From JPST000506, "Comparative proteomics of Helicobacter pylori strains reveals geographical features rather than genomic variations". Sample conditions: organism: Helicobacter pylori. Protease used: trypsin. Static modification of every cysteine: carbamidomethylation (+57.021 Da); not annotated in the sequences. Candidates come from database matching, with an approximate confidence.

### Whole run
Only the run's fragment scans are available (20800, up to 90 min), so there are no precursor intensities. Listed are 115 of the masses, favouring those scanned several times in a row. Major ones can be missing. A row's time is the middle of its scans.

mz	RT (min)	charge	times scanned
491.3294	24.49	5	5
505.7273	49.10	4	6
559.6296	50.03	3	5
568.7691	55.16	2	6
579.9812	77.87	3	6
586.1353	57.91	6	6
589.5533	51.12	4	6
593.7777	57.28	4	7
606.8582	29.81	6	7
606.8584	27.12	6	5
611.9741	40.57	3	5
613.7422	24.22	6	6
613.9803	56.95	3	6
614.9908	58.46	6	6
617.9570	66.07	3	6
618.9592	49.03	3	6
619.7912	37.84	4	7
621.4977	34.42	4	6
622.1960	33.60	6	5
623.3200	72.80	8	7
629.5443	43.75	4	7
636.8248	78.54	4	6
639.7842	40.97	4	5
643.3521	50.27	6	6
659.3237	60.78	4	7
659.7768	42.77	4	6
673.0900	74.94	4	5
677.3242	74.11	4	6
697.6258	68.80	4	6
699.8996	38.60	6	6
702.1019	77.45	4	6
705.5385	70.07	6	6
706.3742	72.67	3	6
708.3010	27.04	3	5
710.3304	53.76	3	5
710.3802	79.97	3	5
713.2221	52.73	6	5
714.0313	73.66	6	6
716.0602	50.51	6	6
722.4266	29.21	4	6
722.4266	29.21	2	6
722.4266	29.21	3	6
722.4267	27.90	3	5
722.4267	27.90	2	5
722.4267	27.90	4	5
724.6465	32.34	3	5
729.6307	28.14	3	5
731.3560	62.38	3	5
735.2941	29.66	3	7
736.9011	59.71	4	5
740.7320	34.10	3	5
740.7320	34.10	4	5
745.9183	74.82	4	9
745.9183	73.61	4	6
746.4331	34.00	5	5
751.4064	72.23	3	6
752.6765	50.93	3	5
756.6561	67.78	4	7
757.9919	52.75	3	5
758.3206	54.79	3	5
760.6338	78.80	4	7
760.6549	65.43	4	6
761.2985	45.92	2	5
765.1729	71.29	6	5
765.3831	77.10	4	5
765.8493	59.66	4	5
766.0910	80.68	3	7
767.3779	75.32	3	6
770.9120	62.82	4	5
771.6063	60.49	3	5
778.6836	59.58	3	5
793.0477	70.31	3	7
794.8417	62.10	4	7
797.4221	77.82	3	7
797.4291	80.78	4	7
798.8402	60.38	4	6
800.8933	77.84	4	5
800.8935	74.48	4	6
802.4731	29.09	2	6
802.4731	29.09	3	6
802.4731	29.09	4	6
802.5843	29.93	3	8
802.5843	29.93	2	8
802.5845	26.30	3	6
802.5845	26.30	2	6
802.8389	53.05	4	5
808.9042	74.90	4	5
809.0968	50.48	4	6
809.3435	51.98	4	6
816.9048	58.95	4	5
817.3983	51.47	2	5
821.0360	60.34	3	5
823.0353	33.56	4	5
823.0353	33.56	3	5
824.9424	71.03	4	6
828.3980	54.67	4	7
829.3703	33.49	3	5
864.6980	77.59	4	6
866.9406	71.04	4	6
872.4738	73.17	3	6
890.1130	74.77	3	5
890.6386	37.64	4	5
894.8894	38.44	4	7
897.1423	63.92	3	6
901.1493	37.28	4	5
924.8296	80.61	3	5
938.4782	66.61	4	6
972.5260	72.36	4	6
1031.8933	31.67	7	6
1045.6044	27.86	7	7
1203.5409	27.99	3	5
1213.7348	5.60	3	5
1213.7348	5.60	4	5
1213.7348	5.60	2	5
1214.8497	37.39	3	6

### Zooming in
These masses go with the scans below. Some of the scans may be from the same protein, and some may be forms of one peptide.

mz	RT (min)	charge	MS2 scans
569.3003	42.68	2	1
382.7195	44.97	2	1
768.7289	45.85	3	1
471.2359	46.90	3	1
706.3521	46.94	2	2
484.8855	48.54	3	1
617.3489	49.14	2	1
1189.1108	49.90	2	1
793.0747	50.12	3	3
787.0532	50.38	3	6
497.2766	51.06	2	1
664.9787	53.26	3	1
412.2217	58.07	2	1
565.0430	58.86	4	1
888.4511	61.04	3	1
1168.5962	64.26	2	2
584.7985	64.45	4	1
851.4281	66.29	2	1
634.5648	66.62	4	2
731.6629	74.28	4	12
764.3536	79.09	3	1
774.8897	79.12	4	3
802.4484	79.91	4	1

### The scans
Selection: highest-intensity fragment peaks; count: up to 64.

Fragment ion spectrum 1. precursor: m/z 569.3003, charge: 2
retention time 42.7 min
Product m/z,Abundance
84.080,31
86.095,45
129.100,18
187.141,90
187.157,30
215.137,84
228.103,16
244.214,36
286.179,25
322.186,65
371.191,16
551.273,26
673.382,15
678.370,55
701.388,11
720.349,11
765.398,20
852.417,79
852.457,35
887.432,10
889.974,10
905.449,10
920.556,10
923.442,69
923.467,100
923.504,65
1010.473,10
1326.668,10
Candidates: {"TLASSGIADFR": "99%"}
From: Enoyl-[acyl-carrier-protein] reductase [NADH] FabI (fabI, O24990)
Identified fragments:
86.095  Imm-L/I
187.141  a2+
215.137  b2+
286.179  b3+
322.186  y2+
678.370  y6+
701.388  b8+
765.398  y7+
852.417  y8+
905.449  y9-H2O+
923.467  y9+

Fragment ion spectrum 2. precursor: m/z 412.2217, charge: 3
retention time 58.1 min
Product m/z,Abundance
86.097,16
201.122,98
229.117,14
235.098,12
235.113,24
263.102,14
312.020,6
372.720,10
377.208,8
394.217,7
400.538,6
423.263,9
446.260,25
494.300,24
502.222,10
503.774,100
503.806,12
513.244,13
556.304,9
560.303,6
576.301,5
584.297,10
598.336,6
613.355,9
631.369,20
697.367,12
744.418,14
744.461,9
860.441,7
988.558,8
Candidates: {"DIDFIHALYK": "99%"}
From: a variant or close relative of Acyl-[acyl-carrier-protein]--UDP-N-acetylglucosamine O-acyltransferase (lpxA, O25927)
Identified fragments:
86.097  Imm-L/I
201.122  a2+
229.117  b2+
263.102  int. DF
372.720  y6++
423.263  y3+
446.260  y7++
494.300  y4+
503.774  y8++
560.303  y9++
631.369  y5+

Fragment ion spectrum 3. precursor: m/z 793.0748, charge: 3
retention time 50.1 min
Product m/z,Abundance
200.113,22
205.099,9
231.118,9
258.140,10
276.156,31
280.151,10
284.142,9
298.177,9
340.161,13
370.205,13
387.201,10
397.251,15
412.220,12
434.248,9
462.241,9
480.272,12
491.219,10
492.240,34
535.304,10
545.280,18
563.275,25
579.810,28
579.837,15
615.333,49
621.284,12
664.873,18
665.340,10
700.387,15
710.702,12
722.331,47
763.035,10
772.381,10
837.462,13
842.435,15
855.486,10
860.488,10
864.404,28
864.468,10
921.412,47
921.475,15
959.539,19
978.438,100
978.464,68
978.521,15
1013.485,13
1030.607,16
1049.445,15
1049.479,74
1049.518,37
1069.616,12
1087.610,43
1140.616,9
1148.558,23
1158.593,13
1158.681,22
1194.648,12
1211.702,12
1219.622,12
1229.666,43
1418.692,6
Candidates: {"FGVSATPTVVAGAAVAGGATAESEEK": "90%"}
From: a variant or close relative of Large ribosomal subunit protein bL12 (rplL, P55834)
Identified fragments:
205.099  b2+
258.140  y2-H2O+
276.156  y2+
298.177  int. PTV
397.251  int. PTVV
462.241  b5+
492.240  y4+
545.280  b6-H2O+
563.275  b6+
621.284  y5+
842.435  b9-H2O+
864.404  y8+
921.412  y9+
959.539  b10+
978.438  y10+
1049.479  y11+
1087.610  b12+
1140.616  b13-H2O+
1148.558  y12+
1158.593  b13+
1229.666  b14+
1418.692  y16+

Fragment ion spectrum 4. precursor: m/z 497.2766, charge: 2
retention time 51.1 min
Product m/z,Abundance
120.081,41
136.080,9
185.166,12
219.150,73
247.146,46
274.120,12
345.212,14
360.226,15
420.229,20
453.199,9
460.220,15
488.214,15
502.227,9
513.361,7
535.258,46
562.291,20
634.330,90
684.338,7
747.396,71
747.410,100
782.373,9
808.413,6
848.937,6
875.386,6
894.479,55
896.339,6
Candidates: {"VFLVDCLK": "99%"}
From: Pyruvate ferredoxin oxidoreductase (porC, A0AB36S2Q1)
Identified fragments:
120.081  Imm-F
219.150  a2+
247.146  b2+
360.226  b3+
420.229  y3+
535.258  y4+
634.330  y5+
747.410  y6+
894.479  y7+

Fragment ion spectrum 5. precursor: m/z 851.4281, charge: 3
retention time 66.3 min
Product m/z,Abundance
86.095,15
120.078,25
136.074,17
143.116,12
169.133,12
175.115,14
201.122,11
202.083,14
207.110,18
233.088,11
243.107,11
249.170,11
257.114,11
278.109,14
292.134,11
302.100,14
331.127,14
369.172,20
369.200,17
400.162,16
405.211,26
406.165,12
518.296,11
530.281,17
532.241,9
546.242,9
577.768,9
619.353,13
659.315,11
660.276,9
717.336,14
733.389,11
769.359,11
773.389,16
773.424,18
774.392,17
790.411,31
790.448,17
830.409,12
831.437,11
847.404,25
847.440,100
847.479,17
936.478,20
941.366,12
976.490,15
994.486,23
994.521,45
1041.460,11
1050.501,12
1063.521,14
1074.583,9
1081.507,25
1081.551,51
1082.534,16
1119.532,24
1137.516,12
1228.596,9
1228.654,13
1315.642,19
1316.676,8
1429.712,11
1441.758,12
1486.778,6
Candidates: {"GIPVGESGFIYNSFSFGGNTLTER at M+3": "85%", "other": "15%"}
From: a variant or close relative of Outer membrane protein (HG562_07295, A0AAE7TRU8)
Identified fragments:
86.095  Imm-L/I
136.074  Imm-Y
143.116  a2+
292.134  int. SGF
331.127  int. GESG
405.211  y3+
518.296  y4+
619.353  y5+
733.389  y6+
773.389  y7-NH3+
774.392  y7-NH3+ isotope
790.411  y7+
830.409  y8-NH3+
847.440  y8+
976.490  y9-H2O+
994.486  y9+
1063.521  y10-H2O+
1081.507  y10+
1228.596  y11+
1315.642  y12+

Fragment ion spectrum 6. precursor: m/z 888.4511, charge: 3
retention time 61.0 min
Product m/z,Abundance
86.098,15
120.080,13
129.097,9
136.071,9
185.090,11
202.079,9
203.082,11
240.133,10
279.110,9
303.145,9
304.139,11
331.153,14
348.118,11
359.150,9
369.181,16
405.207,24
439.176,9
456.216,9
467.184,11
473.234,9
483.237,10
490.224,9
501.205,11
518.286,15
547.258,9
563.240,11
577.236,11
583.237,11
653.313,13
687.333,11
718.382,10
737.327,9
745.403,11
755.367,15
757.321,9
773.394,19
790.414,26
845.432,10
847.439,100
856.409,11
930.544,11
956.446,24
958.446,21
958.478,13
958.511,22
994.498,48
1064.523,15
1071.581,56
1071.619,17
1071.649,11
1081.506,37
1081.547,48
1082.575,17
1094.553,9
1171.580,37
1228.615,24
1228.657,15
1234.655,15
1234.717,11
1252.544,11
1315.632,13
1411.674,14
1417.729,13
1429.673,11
Candidates: {"KGIPVGDSGFIYNSFSFGGNTLTER": "90%"}
From: Outer membrane protein (HG562_07295, A0AAE7TRU8)
Identified fragments:
86.098  Imm-L/I
120.080  Imm-F
369.181  int. PVGD
405.207  y3+
518.286  y4+
718.382  b14++
773.394  y7-NH3+
790.414  y7+
847.439  y8+
958.511  b10+
994.498  y9+
1064.523  b21-H2O++
1071.581  b11+
1081.547  y10+
1171.580  b23-H2O++
1228.615  y11+
1234.655  b12+
1315.632  y12+
1411.674  y13-H2O+
1417.729  b14-H2O+
1429.673  y13+

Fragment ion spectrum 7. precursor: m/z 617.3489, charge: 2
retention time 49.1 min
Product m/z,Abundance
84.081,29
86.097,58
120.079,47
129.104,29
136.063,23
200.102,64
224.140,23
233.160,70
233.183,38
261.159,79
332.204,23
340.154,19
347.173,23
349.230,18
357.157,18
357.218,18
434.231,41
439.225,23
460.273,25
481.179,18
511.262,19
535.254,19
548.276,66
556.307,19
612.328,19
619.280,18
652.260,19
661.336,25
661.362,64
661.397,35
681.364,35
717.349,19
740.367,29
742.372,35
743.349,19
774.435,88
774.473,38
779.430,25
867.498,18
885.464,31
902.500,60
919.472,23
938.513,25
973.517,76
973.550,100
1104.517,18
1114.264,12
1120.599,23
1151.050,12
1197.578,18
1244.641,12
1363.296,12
Candidates: {"LFAQILNEGTK": "99%"}
From: a variant or close relative of Non-peptidase homolog YmxG (ymxG, O25371)
Identified fragments:
84.081  Imm-K-NH3
86.097  Imm-L/I
120.079  Imm-F
129.104  y1-H2O+
200.102  int. AQ
233.160  a2+
261.159  b2+
347.173  int. FAQ
434.231  y4+
548.276  y5+
556.307  b5-NH3+
661.362  y6+
774.435  y7+
885.464  y8-NH3+
902.500  y8+
973.517  y9+
1120.599  y10+

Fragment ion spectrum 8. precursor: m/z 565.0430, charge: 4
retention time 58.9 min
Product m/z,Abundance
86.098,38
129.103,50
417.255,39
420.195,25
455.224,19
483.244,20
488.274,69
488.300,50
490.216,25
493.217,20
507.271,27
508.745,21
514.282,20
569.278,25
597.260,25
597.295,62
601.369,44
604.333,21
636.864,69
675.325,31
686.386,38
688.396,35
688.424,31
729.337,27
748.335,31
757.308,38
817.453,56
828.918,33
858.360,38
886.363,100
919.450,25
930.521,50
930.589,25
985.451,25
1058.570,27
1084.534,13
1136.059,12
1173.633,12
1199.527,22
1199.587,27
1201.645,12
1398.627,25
Candidates: {"RYYGGCEVVDKIESLAIER": "99%"}
From: Serine hydroxymethyltransferase (glyA, P56089)
Identified fragments:
86.098  Imm-L/I
483.244  b3+
488.274  y4+
493.217  b8++
601.369  y5+
636.864  y11++
686.386  y12++
688.396  y6+
757.308  b6+
817.453  y7+
858.360  a7+
886.363  b7+
930.521  y8+
1173.633  y10+
1199.527  b10+

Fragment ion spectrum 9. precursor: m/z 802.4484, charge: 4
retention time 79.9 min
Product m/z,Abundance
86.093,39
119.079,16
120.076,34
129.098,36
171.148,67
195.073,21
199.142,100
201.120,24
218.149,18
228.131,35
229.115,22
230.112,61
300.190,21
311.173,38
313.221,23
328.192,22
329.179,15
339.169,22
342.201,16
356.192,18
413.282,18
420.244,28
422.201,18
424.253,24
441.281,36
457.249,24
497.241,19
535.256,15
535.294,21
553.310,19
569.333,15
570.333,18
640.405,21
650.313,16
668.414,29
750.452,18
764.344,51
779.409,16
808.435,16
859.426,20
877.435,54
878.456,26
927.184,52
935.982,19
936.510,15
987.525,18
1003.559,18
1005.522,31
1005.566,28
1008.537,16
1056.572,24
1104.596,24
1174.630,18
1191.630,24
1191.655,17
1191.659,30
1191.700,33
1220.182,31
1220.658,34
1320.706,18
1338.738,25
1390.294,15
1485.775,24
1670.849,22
Candidates: {"VVTQGGLIVEVLKAEANFFSVKLNDDTTAK": "90%"}
From: Sec translocon accessory complex subunit YajC (yajC, A0A7K1NZJ0)
Identified fragments:
86.093  Imm-L/I
171.148  a2+
199.142  b2+
201.120  y2-NH3+
218.149  y2+
300.190  b3+
342.201  int. IVE
356.192  int. QGGL
420.244  y4+
650.313  y6+
750.452  b8-H2O+
764.344  y7+
859.426  y8-H2O+
877.435  y8+
927.184  y26+++
935.982  y17++
987.525  y9-H2O+
1003.559  y28+++
1005.522  y9+
1056.572  y19++
1104.596  y10+
1191.630  y11+
1191.700  b12-NH3+
1320.706  y12-H2O+
1485.775  y13+
1670.849  y15+

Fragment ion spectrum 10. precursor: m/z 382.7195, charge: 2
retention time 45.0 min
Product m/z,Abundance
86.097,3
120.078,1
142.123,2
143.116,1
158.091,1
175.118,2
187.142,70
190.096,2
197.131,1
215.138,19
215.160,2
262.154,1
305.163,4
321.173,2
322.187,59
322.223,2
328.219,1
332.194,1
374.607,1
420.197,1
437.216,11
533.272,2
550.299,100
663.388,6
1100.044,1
Candidates: not identified

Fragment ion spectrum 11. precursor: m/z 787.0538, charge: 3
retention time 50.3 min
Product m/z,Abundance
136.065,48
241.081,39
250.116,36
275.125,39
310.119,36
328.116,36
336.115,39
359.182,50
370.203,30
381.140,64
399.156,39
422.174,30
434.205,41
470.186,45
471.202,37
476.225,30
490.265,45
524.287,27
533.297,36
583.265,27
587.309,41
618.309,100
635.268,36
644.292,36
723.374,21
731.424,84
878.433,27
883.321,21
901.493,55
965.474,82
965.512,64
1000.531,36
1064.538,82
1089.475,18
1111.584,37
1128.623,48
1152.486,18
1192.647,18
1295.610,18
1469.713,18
Candidates: {"EESAAFVGVNYQVSM(ox)IQNQTK": "90%"}
From: Outer membrane protein (HG562_07295, A0AAE7TRU8)
Identified fragments:
241.081  b2-H2O+
328.116  b3-H2O+
399.156  b4-H2O+
434.205  int. GVNY
470.186  b5-H2O+
490.265  y4+
618.309  y5+
635.268  b6+
878.433  y7+
965.474  y8+
1064.538  y9+
1295.610  b12+
1469.713  y12+

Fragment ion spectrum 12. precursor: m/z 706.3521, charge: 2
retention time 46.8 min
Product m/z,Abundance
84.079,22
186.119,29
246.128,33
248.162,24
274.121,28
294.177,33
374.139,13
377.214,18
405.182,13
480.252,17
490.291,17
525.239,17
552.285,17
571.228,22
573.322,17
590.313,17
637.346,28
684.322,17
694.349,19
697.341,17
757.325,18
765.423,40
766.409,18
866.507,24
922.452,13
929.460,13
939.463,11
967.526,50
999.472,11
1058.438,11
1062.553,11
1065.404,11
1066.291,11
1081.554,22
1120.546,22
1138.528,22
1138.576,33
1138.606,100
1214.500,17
Candidates: {"SWGNTTGAFLETK": "99%"}
From: Outer membrane protein (AM496_06810, A0ABD4B4A8)
Identified fragments:
246.128  a2+
248.162  y2+
274.121  b2+
490.291  y4+
637.346  y5+
697.341  precursor-H2O++
757.325  b8-H2O+
765.423  y7+
967.526  y9+
1081.554  y10+
1120.546  y11-H2O+
1138.576  y11+

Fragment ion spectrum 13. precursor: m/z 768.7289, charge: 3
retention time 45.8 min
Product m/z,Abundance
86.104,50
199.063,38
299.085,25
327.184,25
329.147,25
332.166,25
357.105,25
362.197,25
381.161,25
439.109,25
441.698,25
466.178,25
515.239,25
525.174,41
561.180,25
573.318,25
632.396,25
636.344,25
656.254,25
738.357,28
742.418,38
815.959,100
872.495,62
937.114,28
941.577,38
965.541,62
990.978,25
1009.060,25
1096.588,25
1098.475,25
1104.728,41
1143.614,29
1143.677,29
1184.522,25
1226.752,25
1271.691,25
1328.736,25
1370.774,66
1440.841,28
Candidates: {"DGDSGEIFIVQARPETVQSQK": "90%"}
From: a variant or close relative of Phosphoenolpyruvate synthase (ppsA, Q9ZMV4)
Identified fragments:
357.105  b4-H2O+
362.197  y3+
561.180  b6+
636.344  y11++
656.254  b7-H2O+
742.418  y13++
815.959  y14++
872.495  y15++
965.541  y17++
1143.614  y10+
1271.691  y11+

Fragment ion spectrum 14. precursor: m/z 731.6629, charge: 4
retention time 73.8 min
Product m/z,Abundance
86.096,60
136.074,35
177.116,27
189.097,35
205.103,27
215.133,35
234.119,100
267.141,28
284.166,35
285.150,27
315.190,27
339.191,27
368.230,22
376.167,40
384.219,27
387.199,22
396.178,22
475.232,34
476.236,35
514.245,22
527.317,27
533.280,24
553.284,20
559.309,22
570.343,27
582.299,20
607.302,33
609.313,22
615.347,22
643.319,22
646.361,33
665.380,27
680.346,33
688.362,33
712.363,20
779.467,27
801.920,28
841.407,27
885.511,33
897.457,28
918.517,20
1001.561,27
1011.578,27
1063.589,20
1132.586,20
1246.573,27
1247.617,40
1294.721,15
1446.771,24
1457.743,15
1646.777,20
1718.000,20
Candidates: none found

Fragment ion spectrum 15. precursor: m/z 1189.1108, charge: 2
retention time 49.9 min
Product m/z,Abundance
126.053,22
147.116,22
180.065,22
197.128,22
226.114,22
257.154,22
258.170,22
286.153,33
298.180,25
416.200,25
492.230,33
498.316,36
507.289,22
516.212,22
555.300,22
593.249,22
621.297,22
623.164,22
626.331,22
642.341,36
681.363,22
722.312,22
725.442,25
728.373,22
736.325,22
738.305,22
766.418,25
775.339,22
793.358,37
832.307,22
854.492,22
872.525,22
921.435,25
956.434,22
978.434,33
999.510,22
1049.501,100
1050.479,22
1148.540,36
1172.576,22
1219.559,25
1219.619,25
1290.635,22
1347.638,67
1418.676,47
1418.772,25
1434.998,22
Same neutral mass as scan 3, in a different charge state and at about the same time. Shared peaks include scan 3's y4+, y10+, y12+ and y16+.
Candidates: {"FGVSATPTVVAGAAVAGGATAESEEK": "90%"}
From: a variant or close relative of Large ribosomal subunit protein bL12 (rplL, P55834)
Identified fragments:
286.153  b3-H2O+
492.230  y4+
775.339  y7-H2O+
793.358  y7+
978.434  y10+
1148.540  y12+
1347.638  y15+
1418.676  y16+

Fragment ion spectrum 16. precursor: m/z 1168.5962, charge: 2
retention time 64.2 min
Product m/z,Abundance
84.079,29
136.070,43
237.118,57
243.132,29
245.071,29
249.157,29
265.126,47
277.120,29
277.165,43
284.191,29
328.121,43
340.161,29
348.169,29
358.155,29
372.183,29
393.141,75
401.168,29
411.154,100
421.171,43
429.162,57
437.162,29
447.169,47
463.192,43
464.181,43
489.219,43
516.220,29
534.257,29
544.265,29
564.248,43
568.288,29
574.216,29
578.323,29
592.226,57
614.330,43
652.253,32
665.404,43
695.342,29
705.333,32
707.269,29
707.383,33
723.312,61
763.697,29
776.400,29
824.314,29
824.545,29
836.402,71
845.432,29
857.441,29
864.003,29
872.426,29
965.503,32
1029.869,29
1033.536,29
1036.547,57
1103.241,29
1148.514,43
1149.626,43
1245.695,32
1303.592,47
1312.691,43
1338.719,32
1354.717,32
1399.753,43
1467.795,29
Candidates: {"EDTTYIITSYLNKEELFEK": "90%"}
From: Pyruvate ferredoxin oxidoreductase (porC, A0AB36S2Q1)
Identified fragments:
429.162  b4-H2O+
447.169  b4+
592.226  b5-H2O+
723.312  b6+
836.402  b7+
1036.547  y8+
1149.626  y9+
1312.691  y10+

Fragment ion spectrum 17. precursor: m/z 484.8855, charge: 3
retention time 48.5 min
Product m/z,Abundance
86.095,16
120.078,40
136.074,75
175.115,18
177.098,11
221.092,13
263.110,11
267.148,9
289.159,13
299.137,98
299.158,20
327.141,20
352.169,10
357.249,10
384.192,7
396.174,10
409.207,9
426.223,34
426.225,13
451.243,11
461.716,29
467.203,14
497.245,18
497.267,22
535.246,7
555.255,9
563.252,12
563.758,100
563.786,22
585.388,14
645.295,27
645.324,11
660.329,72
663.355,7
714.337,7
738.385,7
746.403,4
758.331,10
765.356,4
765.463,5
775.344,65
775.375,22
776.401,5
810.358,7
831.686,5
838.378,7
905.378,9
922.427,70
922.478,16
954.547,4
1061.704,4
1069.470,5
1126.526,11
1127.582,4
Candidates: {"YYGFFDYAHNR": "99%"}
From: Outer membrane protein (HG562_07295, A0AAE7TRU8)
Identified fragments:
120.078  Imm-F
136.074  Imm-Y
221.092  int. YG
289.159  y2+
299.137  a2+
327.141  b2+
352.169  int. GFF
426.223  y3+
461.716  y7++
497.267  y4+
535.246  y8++
555.255  y9-NH3++
563.758  y9++
645.295  y10++
660.329  y5+
758.331  y6-NH3+
775.344  y6+
905.378  y7-NH3+
922.427  y7+
1069.470  y8+
1126.526  y9+

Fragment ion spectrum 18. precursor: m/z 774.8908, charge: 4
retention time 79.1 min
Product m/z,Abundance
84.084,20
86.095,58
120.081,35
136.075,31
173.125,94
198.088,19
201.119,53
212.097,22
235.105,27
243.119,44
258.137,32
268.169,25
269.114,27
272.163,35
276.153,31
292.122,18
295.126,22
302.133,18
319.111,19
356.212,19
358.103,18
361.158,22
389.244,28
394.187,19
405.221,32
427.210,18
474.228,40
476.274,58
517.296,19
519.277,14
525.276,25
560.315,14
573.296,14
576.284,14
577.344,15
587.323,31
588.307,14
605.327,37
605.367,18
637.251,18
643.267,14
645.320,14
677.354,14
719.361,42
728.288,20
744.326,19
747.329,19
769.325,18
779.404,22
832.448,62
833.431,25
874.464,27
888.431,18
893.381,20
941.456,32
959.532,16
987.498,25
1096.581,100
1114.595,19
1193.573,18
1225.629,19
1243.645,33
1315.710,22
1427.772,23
Candidates: {"SIAYGIAQSCFNQGATLAFTYLNESLEK": "90%"}
From: Enoyl-[acyl-carrier-protein] reductase [NADH] FabI (fabI, O24990)
Identified fragments:
86.095  Imm-L/I
120.081  Imm-F
136.075  Imm-Y
201.119  b2+
272.163  b3+
276.153  y2+
389.244  y3+
474.228  b5-H2O+
476.274  y4+
525.276  int. FTYL
587.323  b6-H2O+
605.327  b6+
719.361  y6+
832.448  y7+
941.456  y17-NH3++
1225.629  y10-H2O+
1243.645  y10+
1427.772  y12+

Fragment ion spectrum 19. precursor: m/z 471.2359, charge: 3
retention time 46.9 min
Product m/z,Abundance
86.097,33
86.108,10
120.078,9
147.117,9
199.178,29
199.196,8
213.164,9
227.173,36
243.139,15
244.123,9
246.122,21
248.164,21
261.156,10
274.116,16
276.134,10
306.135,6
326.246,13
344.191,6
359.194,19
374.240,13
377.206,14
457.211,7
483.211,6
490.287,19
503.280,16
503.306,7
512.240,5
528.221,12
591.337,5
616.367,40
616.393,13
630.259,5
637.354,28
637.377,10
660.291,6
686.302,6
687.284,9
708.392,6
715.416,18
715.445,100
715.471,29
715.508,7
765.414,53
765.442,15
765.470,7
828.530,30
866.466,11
The same neutral mass as scan 12, in a different charge state and at about the same time. The peaks in common include scan 12's b2+, y2+, y4+, y5+ and y7+.
Candidates: {"SWGNTTGAFLETK": "99%"}
From: Outer membrane protein (AM496_06810, A0ABD4B4A8)
Identified fragments:
86.097  Imm-L/I
120.078  Imm-F
246.122  a2+
248.164  y2+
274.116  b2+
276.134  int. GAF
359.194  y3-H2O+
377.206  y3+
490.287  y4+
528.221  b5-H2O+
630.259  b6-NH3+
637.354  y5+
686.302  b7-H2O+
687.284  b7-NH3+
708.392  y6+
765.414  y7+
866.466  y8+

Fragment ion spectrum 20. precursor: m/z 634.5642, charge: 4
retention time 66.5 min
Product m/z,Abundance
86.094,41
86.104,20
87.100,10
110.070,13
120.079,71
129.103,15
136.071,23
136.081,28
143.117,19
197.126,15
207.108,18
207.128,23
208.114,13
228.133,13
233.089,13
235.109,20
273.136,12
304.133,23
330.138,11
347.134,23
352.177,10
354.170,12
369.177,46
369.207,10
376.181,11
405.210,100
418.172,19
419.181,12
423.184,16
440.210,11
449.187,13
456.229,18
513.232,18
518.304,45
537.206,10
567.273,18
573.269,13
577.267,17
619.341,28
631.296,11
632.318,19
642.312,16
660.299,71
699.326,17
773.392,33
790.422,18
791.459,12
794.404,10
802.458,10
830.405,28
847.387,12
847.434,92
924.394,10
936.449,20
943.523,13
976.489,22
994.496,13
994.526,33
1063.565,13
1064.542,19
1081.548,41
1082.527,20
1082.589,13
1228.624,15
Against scan 6, the neutral mass is about 128.10 Da lighter. Recurring here: that scan's y3+, y8+ and y9+. Moved by the same mass: scan 6's b10+ to 830.405 (b9+ here).
Candidates: {"GIPVGDSGFIYNSFSFGGNTLTER": "90%"}
From: Outer membrane protein (HG562_07295, A0AAE7TRU8)
Identified fragments:
120.079  Imm-F
143.117  a2+
330.138  int. GGNT
369.177  int. PVGD
405.210  y3+
513.232  int. PVGDSG
619.341  y5+
773.392  y7-NH3+
830.405  b9+
847.434  y8+
976.489  y9-H2O+
994.496  y9+

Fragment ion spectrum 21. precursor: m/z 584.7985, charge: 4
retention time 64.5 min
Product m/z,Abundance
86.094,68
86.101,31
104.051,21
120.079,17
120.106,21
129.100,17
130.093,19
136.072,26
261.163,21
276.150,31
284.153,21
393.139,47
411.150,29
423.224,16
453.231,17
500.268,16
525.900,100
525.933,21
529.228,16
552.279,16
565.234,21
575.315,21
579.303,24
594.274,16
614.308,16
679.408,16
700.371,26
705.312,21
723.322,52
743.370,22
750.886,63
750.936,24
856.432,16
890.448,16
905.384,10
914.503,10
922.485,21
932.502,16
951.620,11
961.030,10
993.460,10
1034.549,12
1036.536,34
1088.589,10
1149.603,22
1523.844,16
Same neutral mass as scan 16, at another charge and at about the same time. Recurring here: that scan's b6+, y8+ and y9+.
Candidates: {"EDTTYIITSYLNKEELFEK": "90%"}
From: Pyruvate ferredoxin oxidoreductase (porC, A0AB36S2Q1)
Identified fragments:
86.094  Imm-L/I
120.079  Imm-F
276.150  y2+
423.224  y3+
453.231  y7-NH3++
575.315  y9++
700.371  y11++
705.312  b6-H2O+
723.322  b6+
750.886  y12++
922.485  y7+
1036.536  y8+
1149.603  y9+

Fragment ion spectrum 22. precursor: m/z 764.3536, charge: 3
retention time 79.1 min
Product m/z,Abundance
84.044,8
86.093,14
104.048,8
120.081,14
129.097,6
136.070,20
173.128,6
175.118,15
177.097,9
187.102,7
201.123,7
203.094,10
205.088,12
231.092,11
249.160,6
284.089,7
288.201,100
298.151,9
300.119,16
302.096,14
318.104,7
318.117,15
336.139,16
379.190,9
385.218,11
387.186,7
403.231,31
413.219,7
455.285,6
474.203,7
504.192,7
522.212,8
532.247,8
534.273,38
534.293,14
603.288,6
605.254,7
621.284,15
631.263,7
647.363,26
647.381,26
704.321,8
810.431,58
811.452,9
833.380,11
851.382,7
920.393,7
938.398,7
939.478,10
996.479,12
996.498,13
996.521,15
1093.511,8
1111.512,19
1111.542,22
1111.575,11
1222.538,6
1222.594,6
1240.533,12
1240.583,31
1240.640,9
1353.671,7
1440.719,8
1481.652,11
Candidates: {"GFMADVTESLEDGEYLMDIR": "99%"}
From: Chemotaxis protein CheY (AA973_01960, A0A1A9HAR0)
Identified fragments:
84.044  Imm-E-H2O
120.081  Imm-F
173.128  int. VT-CO
175.118  y1+
201.123  int. VT
288.201  y2+
336.139  b3+
385.218  y3-H2O+
387.186  int. ADVT
403.231  y3+
504.192  b5-H2O+
522.212  b5+
534.273  y4+
647.363  y5+
704.321  b7-H2O+
810.431  y6+
920.393  b9-H2O+
938.398  b9+
939.478  y7+
996.479  y8+
1093.511  y9-H2O+
1111.512  y9+
1222.538  y10-H2O+
1240.533  y10+

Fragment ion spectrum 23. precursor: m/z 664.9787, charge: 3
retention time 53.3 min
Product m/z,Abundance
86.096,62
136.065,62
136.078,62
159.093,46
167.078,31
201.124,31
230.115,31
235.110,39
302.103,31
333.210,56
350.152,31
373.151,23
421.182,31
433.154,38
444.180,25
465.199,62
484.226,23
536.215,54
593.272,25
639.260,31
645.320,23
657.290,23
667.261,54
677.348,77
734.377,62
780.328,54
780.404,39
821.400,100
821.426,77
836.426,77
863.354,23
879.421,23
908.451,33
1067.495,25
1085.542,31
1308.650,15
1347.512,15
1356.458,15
Candidates: {"MDWYAIQTYSGSEQSVK": "90%"}
From: Transcription termination/antitermination protein NusG (nusG, P55976)
Identified fragments:
86.096  Imm-L/I
136.078  Imm-Y
159.093  Imm-W
230.115  int. QT
235.110  int. YA
333.210  y3+
350.152  int. WY
433.154  b3+
484.226  y9-NH3++
536.215  int. DWYA
639.260  a5+
667.261  b5+
677.348  y6+
734.377  y7+
780.328  b6+
821.400  y8+
1067.495  y10-H2O+
1308.650  y12-H2O+

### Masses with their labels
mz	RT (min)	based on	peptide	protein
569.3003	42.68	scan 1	TLASSGIADFR	fabI
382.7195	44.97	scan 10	unknown	-
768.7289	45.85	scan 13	DGDSGEIFIVQARPETVQSQK	a variant or close relative of ppsA
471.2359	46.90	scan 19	SWGNTTGAFLETK	Outer membrane protein (A0ABD4B4A8)
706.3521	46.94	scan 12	SWGNTTGAFLETK	Outer membrane protein (A0ABD4B4A8)
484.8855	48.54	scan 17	YYGFFDYAHNR	Outer membrane protein (A0AAE7TRU8)
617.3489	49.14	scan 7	LFAQILNEGTK	a variant or close relative of ymxG
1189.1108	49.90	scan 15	FGVSATPTVVAGAAVAGGATAESEEK	a variant or close relative of rplL
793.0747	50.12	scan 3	FGVSATPTVVAGAAVAGGATAESEEK	a variant or close relative of rplL
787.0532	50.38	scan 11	EESAAFVGVNYQVSM(ox)IQNQTK	Outer membrane protein (A0AAE7TRU8)
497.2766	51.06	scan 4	VFLVDCLK	porC
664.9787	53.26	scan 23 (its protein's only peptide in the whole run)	MDWYAIQTYSGSEQSVK	nusG (rests on one peptide)
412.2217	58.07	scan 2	DIDFIHALYK	a variant or close relative of lpxA
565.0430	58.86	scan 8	RYYGGCEVVDKIESLAIER	glyA
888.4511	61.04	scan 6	KGIPVGDSGFIYNSFSFGGNTLTER	Outer membrane protein (A0AAE7TRU8)
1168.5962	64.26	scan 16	EDTTYIITSYLNKEELFEK	porC
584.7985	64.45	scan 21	EDTTYIITSYLNKEELFEK	porC
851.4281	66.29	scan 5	GIPVGESGFIYNSFSFGGNTLTER at M+3	a variant or close relative of Outer membrane protein (A0AAE7TRU8)
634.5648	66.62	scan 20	GIPVGDSGFIYNSFSFGGNTLTER	Outer membrane protein (A0AAE7TRU8)
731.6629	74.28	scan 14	unknown	-
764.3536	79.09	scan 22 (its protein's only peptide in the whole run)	GFMADVTESLEDGEYLMDIR	Chemotaxis protein CheY (A0A1A9HAR0) (rests on one peptide)
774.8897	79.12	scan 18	SIAYGIAQSCFNQGATLAFTYLNESLEK	fabI
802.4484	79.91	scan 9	VVTQGGLIVEVLKAEANFFSVKLNDDTTAK	yajC

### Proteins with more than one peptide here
- Scans 1 and 18: 2 peptides of Enoyl-[acyl-carrier-protein] reductase [NADH] FabI (fabI, O24990). These scans cover residues 19-46 and 193-203 of its 275 residues.
- Scans 4, 16 and 21: 2 peptides of Pyruvate ferredoxin oxidoreductase (porC, A0AB36S2Q1). These scans cover residues 89-107 and 116-123 of its 186 residues.
- Scans 5, 6, 11, 17 and 20: 5 peptides of Outer membrane protein (HG562_07295, A0AAE7TRU8) or of its close relatives.